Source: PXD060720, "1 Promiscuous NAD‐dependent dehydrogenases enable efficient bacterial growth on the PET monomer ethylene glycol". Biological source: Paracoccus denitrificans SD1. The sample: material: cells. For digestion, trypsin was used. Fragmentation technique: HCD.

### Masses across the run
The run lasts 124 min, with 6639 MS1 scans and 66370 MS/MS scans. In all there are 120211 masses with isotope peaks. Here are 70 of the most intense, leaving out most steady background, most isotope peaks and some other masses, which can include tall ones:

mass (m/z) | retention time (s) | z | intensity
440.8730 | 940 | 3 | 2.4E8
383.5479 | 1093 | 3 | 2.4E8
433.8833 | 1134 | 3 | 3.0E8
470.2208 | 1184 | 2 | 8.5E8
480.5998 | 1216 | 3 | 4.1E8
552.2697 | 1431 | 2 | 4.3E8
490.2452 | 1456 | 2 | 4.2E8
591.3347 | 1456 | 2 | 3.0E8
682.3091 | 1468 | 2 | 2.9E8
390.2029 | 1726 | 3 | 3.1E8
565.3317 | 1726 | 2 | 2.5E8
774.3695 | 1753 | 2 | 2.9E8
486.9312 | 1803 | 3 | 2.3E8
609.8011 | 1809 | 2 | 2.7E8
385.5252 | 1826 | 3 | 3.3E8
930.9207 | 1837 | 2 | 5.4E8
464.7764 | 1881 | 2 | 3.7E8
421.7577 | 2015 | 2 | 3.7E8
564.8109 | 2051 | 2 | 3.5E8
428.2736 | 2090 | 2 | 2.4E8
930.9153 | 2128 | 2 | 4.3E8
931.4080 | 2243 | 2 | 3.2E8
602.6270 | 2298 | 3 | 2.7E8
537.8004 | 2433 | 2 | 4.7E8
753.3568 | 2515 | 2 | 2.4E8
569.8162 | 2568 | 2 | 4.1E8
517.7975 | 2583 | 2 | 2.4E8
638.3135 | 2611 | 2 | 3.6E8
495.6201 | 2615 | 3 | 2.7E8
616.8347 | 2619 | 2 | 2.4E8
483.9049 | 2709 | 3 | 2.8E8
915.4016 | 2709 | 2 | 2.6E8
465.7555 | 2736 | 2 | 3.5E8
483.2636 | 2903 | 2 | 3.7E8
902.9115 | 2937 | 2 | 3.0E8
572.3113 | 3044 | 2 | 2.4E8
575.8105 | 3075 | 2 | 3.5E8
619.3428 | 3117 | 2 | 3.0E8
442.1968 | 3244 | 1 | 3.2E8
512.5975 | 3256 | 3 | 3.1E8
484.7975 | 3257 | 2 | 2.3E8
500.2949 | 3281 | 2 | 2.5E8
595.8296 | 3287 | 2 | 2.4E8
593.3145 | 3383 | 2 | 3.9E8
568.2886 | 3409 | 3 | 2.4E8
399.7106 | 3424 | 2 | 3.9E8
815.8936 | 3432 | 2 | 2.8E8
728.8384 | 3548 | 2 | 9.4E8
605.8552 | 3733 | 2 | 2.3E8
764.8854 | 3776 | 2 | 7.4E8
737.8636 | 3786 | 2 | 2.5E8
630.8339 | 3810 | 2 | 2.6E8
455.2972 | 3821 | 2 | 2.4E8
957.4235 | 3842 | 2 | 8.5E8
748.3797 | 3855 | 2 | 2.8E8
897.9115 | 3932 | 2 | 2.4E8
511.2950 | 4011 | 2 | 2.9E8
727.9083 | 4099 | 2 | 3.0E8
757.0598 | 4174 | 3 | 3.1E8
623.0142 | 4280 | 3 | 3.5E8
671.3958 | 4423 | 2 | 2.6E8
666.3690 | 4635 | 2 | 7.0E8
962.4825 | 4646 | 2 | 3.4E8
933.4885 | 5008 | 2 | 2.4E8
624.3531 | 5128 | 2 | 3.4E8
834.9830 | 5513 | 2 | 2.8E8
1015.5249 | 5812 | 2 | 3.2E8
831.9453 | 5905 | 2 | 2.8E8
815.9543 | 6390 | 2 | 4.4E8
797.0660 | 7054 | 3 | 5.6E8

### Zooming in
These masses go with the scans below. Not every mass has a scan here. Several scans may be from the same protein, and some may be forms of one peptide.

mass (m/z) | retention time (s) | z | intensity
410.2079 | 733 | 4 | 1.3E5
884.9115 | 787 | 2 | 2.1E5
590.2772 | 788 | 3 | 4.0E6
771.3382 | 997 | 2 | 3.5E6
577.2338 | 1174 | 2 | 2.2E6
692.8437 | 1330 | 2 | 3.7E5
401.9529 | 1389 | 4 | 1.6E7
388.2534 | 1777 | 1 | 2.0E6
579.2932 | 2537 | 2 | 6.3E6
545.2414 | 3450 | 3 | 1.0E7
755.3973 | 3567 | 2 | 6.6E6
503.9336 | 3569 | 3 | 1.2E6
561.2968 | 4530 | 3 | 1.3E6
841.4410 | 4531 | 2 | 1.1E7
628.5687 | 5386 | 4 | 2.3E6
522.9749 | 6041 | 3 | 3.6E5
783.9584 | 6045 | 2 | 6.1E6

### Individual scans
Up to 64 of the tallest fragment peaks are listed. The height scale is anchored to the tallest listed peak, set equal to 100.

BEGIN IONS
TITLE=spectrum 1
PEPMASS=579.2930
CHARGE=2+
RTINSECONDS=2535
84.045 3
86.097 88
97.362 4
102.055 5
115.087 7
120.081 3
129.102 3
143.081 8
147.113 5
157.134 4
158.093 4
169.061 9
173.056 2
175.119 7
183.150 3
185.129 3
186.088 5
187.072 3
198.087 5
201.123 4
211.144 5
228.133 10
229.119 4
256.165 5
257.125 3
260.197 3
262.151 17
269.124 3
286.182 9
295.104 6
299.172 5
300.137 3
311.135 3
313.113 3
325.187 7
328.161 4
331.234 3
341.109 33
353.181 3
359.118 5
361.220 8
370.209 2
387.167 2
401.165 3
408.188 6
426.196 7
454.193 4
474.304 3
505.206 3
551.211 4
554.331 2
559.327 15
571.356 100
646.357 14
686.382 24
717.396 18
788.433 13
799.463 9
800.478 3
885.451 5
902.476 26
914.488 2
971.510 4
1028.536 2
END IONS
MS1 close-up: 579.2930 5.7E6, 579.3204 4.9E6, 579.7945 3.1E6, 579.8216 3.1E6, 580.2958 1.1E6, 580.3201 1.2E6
Peak annotations: E-H2O immonium = 84.045, L/I immonium = 86.097, a1 = 102.055, y1-NH3 = 158.093, b2-H2O = 169.061, GD internal = 173.056, y1 = 175.119, PL-CO internal = 183.150, b2 = 187.072, DL-CO internal = 201.123, PL internal = 211.144, DL internal = 229.119, y2 = 262.151, y5^2 = 286.182, b4-H2O = 341.109, b4 = 359.118, y3 = 361.220, GDLD internal = 401.165, b5-H2O = 454.193, y4 = 474.304, y5-NH3 = 554.331, y5 = 571.356, y6 = 686.382, y7 = 799.463, y8 = 914.488, y9 = 971.510, y10 = 1028.536
Potential peptides: {"EGGDLDPLVSR": "99%"}
Source protein: ATPases involved in chromosome partitioning-like protein (Pden_0845, A1B0B3)
Probably co-isolated: AAINAASPMALK/2 at m/z 579.32, with b2 = 143.081, y1 = 147.113, b3 = 256.165, y2 = 260.197, y3 = 331.234, b4 = 370.209, y5 = 559.327, y6 = 646.357, y7 = 717.396, y8 = 788.433, y9 = 902.476

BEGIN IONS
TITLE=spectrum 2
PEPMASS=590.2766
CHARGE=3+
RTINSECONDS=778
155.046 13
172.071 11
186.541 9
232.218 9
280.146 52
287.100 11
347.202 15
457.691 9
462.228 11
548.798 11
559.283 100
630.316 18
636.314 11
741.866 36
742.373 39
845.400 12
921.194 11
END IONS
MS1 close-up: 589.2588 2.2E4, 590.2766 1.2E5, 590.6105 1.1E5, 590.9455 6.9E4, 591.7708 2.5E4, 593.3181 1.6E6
Peak annotations: b2-NH3 = 155.046, b2 = 172.071, y5^2 = 280.146, b3 = 287.100, y3 = 347.202, y4 = 462.228, y5 = 559.283, y6 = 630.316, y15^2 = 741.866, y15^2 iso1 = 742.373, y9 = 845.400
Potential peptides: {"GNDPDRTPAGSAAPDATR": "90%"}
Source protein: ATPases involved in chromosome partitioning-like protein (Pden_0845, A1B0B3)

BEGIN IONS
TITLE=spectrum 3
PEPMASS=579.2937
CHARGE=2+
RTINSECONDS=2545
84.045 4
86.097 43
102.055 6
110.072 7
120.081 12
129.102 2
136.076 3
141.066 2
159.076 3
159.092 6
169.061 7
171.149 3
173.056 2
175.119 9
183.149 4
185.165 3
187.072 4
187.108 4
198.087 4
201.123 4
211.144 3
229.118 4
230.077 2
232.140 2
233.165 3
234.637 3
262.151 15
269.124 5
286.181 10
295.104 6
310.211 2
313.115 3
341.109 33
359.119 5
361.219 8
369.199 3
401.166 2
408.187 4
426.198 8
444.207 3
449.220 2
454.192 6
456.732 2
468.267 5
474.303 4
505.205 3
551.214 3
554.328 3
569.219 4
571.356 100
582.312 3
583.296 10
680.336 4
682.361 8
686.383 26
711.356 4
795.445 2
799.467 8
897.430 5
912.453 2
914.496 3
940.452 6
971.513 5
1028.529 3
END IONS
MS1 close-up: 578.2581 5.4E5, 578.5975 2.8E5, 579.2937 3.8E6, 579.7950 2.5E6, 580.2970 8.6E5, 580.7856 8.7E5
The same precursor as scan 1 and at about the same time. The peaks in common include scan 1's y4, y5, y5^2, y6, y7, y8, y9 and y10.
Peak annotations: E-H2O immonium = 84.045, L/I immonium = 86.097, a1 = 102.055, a2 = 159.076, b2-H2O = 169.061, GD internal = 173.056, y1 = 175.119, PL-CO internal = 183.149, b2 = 187.072, VS internal = 187.108, DL-CO internal = 201.123, PL internal = 211.144, DL internal = 229.118, GGD internal = 230.077, y2 = 262.151, y5^2 = 286.181, PLV internal = 310.211, b4-H2O = 341.109, b4 = 359.119, y3 = 361.219, GDLD internal = 401.166, b5-H2O = 454.192, y4 = 474.303, y5-NH3 = 554.328, b6-H2O = 569.219, y5 = 571.356, y6 = 686.383, y7 = 799.467, y8 = 914.496, y9 = 971.513, y10 = 1028.529
Potential peptides: {"EGGDLDPLVSR": "99%"}
Source protein: ATPases involved in chromosome partitioning-like protein (Pden_0845, A1B0B3)

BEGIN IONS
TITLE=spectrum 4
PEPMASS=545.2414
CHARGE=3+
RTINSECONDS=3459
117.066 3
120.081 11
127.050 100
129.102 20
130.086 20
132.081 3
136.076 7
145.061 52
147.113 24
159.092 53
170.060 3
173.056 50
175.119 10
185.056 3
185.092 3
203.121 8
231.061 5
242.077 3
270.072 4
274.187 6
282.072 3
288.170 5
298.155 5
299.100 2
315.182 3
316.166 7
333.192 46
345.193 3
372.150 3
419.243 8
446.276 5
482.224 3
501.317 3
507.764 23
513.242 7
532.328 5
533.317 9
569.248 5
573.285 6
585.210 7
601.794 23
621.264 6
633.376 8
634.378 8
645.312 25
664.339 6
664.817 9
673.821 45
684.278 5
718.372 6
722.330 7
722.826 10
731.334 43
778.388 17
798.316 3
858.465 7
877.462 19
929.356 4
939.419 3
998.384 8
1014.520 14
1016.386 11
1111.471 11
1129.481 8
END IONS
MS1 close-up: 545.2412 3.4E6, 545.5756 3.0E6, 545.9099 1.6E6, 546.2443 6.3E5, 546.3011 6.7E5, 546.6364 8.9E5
Peak annotations: none made
Potential peptides: unassigned

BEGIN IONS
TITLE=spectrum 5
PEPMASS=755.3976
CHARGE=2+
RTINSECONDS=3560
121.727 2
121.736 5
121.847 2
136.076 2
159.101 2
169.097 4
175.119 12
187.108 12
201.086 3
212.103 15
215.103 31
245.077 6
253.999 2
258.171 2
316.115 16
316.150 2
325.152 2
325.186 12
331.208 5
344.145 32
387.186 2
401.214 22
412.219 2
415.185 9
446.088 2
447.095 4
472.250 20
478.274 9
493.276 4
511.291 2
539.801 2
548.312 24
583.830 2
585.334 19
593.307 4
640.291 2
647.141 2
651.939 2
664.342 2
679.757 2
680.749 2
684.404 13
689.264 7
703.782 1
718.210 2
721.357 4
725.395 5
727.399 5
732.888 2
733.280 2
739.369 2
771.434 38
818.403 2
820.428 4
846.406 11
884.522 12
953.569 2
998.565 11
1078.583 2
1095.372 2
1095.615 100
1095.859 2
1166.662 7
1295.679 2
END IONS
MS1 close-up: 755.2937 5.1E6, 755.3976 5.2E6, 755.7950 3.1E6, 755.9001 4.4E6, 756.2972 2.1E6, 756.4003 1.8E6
Peak annotations: AP internal = 169.097, y1 = 175.119, a2 = 187.108, EA internal = 201.086, PN internal = 212.103, b2 = 215.103, DE internal = 245.077, DEA internal = 316.115, a3 = 316.150, PNL internal = 325.186, b3 = 344.145, a4 = 387.186, y3 = 401.214, PNLS internal = 412.219, b4 = 415.185, y4 = 472.250, PNLSV internal = 511.291, y10-NH3^2 = 539.801, y10^2 = 548.312, y11^2 = 583.830, y5 = 585.334, y6 = 684.404, b7-H2O = 721.357, b7 = 739.369, y7 = 771.434, y8 = 884.522, y9 = 998.565, y10-NH3 = 1078.583, y10 = 1095.615, y11 = 1166.662
Potential peptides: {"VDEAPNLSVLAPER": "99%"}
Source protein: ATPases involved in chromosome partitioning-like protein (Pden_0845, A1B0B3)

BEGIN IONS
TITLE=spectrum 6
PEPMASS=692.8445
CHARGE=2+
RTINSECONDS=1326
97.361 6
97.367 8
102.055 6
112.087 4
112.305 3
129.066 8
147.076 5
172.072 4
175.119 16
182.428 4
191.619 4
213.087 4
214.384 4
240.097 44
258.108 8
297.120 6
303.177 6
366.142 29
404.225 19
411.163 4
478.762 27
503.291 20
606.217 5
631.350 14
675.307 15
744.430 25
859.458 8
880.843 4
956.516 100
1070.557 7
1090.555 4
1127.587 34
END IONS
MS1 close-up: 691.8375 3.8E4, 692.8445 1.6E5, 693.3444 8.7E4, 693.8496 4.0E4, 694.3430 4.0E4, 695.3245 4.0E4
Peak annotations: a1 = 102.055, R-NH3 immonium = 112.087, GN internal = 172.072, y1 = 175.119, PD internal = 213.087, b2-H2O = 240.097, b2 = 258.108, b3-H2O = 297.120, y2 = 303.177, y3 = 404.225, b4-H2O = 411.163, y8^2 = 478.762, y4 = 503.291, y5 = 631.350, y6 = 744.430, y7 = 859.458, y8 = 956.516, y9 = 1070.557, y10 = 1127.587
Potential peptides: {"EQGNPDLQVTQR": "99%"}
Source protein: Transcriptional regulator, XRE family (Pden_3847, A1B8R9)

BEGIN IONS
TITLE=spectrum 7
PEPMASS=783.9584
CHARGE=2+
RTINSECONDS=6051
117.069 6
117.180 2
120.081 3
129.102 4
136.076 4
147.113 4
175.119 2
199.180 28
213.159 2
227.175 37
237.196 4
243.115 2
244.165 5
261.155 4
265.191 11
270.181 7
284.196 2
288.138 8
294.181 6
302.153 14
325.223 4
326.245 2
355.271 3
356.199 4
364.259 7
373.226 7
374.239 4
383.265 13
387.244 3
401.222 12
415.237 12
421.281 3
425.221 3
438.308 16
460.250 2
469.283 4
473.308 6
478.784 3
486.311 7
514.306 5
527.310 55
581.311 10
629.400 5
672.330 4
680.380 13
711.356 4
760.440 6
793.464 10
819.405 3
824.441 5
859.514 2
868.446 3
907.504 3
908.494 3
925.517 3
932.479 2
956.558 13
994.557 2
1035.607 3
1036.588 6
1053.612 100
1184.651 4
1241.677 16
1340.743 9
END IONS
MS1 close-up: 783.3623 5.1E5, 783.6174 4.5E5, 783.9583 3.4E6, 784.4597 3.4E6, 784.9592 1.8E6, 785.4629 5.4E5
Peak annotations: y1-H2O = 129.102, y1 = 147.113, a2 = 199.180, LV internal = 213.159, b2 = 227.175, y2 = 261.155, LVG internal = 270.181, VGM internal = 288.138, PPV internal = 294.181, b3 = 326.245, a4 = 355.271, y3 = 374.239, b4 = 383.265, LVGM internal = 401.222, MPPV internal = 425.221, y4 = 473.308, y9^2 = 478.784, a5 = 486.311, b5 = 514.306, y10^2 = 527.310, PPVMGV internal = 581.311, y6 = 629.400, y7 = 760.440, y8 = 859.514, y9 = 956.558, y10-NH3 = 1036.588, y10 = 1053.612, y11 = 1184.651, y12 = 1241.677, y13 = 1340.743
Potential peptides: {"LLVGMPPVMGVVLNK": "99%"}
Source protein: ATPases involved in chromosome partitioning-like protein (Pden_0845, A1B0B3)

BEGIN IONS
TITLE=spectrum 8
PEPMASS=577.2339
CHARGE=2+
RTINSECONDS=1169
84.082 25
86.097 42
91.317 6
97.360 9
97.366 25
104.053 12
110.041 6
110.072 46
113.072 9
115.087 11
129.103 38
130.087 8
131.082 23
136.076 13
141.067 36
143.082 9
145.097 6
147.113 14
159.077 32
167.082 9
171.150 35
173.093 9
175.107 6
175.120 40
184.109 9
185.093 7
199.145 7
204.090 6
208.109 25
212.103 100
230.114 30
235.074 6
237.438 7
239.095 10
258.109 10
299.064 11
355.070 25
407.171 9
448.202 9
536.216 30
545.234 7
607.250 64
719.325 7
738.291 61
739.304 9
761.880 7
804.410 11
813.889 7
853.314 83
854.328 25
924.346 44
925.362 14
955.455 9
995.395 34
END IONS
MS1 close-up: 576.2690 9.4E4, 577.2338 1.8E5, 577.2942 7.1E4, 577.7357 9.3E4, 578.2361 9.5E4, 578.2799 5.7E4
Peak annotations: M immonium = 104.053, AA-CO internal = 115.087, a2 = 131.082, b2-H2O = 141.067, AA internal = 143.082, TA-CO internal = 145.097, b2 = 159.077, TA internal = 173.093, y1 = 175.120, b3-H2O = 212.103, b3 = 230.114, AAD internal = 258.109, y3 = 407.171, y4 = 536.216, y5 = 607.250, y6 = 738.291, y7 = 853.314, y8 = 924.346, y9 = 995.395
Potential peptides: {"GTAADMAECER": "90%"}
Source protein: ATPases involved in chromosome partitioning-like protein (Pden_0845, A1B0B3)

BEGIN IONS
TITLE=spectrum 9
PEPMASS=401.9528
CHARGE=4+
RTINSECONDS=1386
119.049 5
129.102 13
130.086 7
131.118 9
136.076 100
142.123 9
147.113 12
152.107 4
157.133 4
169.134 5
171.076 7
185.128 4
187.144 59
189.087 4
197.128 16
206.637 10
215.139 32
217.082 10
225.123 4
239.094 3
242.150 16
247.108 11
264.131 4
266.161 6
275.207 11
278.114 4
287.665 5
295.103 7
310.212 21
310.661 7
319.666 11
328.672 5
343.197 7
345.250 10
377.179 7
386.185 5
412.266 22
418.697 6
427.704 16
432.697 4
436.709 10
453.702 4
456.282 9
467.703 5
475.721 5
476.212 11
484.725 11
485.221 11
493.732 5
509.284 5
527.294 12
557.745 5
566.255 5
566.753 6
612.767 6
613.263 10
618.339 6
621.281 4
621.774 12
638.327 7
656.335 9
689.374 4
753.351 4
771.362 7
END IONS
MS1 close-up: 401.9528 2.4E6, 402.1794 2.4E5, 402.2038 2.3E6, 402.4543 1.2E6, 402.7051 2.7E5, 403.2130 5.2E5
Peak annotations: none made
Potential peptides: unassigned

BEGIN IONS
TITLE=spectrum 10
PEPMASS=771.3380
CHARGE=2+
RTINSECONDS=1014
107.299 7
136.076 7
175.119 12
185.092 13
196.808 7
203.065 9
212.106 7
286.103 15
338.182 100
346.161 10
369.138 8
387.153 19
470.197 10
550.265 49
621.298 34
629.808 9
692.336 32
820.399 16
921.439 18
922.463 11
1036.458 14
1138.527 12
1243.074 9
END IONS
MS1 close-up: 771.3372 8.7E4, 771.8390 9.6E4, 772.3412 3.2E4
Peak annotations: none made
Potential peptides: unassigned

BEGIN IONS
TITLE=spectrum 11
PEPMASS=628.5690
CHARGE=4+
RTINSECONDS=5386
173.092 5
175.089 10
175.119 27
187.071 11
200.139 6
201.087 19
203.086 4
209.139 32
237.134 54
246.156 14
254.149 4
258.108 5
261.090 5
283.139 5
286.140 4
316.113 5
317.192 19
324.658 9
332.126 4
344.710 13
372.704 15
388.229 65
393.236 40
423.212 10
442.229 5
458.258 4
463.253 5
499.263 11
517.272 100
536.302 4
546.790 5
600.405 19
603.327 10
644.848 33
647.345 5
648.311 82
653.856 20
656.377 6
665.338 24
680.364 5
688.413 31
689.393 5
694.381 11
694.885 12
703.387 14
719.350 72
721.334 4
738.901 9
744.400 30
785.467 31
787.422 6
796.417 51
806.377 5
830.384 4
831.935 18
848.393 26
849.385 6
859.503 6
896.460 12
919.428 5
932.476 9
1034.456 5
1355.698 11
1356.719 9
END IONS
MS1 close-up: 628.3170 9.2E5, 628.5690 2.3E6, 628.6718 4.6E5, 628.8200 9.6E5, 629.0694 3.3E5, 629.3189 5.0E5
Peak annotations: none made
Potential peptides: no reliable match
A peptide near this m/z would explain some peaks: HVWLEKPMALTVADAEAMEAAAR/4 at m/z 628.32, with y1 = 175.119, b2 = 237.134, y2 = 246.156, y3 = 317.192, y4 = 388.229, b3 = 423.212, y5 = 517.272, y6 = 648.311, b5 = 665.338, y7 = 719.350, y8 = 848.393, y9 = 919.428, y10 = 1034.456

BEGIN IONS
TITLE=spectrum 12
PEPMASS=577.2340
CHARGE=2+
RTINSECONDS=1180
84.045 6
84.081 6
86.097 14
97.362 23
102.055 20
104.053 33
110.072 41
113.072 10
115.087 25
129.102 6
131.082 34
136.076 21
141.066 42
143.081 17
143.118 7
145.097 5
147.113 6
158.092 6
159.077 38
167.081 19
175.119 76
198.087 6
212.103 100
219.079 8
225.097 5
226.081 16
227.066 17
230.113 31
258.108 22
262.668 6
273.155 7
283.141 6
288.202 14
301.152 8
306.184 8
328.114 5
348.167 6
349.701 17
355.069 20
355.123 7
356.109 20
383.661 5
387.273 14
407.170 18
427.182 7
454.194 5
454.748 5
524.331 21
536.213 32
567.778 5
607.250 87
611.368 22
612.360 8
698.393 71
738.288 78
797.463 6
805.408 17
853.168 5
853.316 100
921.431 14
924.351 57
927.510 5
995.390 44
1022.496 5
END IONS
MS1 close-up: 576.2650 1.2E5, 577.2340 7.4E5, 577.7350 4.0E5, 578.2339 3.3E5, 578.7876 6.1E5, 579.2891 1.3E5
The same precursor as scan 8 and at about the same time. Recurring here: scan 8's y1, y3, y4, y5, y6, y7, y8 and y9.
Peak annotations: E-H2O immonium = 84.045, E immonium = 102.055, M immonium = 104.053, AA-CO internal = 115.087, a2 = 131.082, b2-H2O = 141.066, AA internal = 143.081, y1-NH3 = 158.092, b2 = 159.077, y1 = 175.119, b3-H2O = 212.103, b3 = 230.113, AAD internal = 258.108, a4 = 273.155, b4-H2O = 283.141, b4 = 301.152, y3 = 407.170, y4 = 536.213, y5 = 607.250, y6 = 738.288, y7 = 853.316, y8 = 924.351, y9 = 995.390
Potential peptides: {"GTAADMAECER": "90%"}
Source protein: ATPases involved in chromosome partitioning-like protein (Pden_0845, A1B0B3)

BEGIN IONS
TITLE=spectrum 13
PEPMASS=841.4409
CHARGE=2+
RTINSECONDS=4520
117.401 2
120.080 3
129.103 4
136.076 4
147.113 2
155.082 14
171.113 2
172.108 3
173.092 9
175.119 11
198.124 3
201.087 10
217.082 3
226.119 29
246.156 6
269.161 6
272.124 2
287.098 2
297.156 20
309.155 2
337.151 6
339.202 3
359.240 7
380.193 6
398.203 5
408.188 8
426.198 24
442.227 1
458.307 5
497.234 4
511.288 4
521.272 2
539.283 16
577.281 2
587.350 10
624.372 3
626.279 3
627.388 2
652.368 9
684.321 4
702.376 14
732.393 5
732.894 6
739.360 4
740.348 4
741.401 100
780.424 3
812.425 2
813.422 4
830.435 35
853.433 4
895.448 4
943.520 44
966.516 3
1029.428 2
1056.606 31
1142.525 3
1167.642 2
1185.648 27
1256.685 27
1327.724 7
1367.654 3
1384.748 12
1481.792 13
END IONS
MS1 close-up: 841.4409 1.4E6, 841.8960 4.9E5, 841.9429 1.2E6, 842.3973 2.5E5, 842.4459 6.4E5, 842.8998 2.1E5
Peak annotations: PG internal = 155.082, a2 = 173.092, y1 = 175.119, b2 = 201.087, PGA internal = 226.119, y2 = 246.156, AAE internal = 272.124, PGAA internal = 297.156, b4-H2O = 337.151, y3 = 359.240, a5 = 398.203, b5-H2O = 408.188, b5 = 426.198, y4 = 458.307, b6 = 497.234, PGAAEL internal = 539.283, y5 = 587.350, b7 = 626.279, y6 = 702.376, y14-H2O^2 = 732.393, y14-NH3^2 = 732.894, b8 = 739.360, y14^2 = 741.401, y7-H2O = 812.425, y7 = 830.435, y8 = 943.520, y9 = 1056.606, y10-H2O = 1167.642, y10 = 1185.648, y11 = 1256.685, y12 = 1327.724, y13 = 1384.748, y14 = 1481.792
Potential peptides: {"AEPGAAELLQDEVLAR": "99%"}
Source protein: ATPases involved in chromosome partitioning-like protein (Pden_0845, A1B0B3)

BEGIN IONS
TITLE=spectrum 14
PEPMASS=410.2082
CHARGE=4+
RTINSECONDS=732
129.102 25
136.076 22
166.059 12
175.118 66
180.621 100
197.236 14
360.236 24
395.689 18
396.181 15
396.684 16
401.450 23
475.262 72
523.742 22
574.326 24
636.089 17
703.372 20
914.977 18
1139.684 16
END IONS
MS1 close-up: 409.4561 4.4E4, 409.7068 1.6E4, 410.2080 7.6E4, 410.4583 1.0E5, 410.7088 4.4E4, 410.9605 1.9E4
Peak annotations: none made
Potential peptides: no confident match

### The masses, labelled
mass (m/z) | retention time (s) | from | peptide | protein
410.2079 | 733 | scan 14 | unknown | -
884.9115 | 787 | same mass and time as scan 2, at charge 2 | GNDPDRTPAGSAAPDATR | ATPases involved in chromosome partitioning-like protein (A1B0B3)
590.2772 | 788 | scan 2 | GNDPDRTPAGSAAPDATR | ATPases involved in chromosome partitioning-like protein (A1B0B3)
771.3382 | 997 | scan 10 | unknown | -
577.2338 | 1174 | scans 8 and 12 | GTAADMAECER | ATPases involved in chromosome partitioning-like protein (A1B0B3)
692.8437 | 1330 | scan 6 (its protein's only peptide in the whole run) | EQGNPDLQVTQR | Transcriptional regulator, XRE family (A1B8R9) (rests on one peptide)
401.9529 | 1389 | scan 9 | unknown | -
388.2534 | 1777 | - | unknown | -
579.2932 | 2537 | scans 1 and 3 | EGGDLDPLVSR | ATPases involved in chromosome partitioning-like protein (A1B0B3)
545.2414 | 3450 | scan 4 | unknown | -
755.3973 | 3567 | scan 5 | VDEAPNLSVLAPER | ATPases involved in chromosome partitioning-like protein (A1B0B3)
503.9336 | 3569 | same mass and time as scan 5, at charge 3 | VDEAPNLSVLAPER | ATPases involved in chromosome partitioning-like protein (A1B0B3)
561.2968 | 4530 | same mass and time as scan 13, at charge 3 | AEPGAAELLQDEVLAR | ATPases involved in chromosome partitioning-like protein (A1B0B3)
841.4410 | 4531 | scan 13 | AEPGAAELLQDEVLAR | ATPases involved in chromosome partitioning-like protein (A1B0B3)
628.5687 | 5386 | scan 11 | unknown | -
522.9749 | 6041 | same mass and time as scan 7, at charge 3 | LLVGMPPVMGVVLNK | ATPases involved in chromosome partitioning-like protein (A1B0B3)
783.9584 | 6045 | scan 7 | LLVGMPPVMGVVLNK | ATPases involved in chromosome partitioning-like protein (A1B0B3)

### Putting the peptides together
- Scans 1, 2, 3, 5, 7, 8, 12 and 13: 6 peptides of ATPases involved in chromosome partitioning-like protein (Pden_0845, A1B0B3). These scans cover residues 6-23, 131-171 and 217-242 of its 245 residues.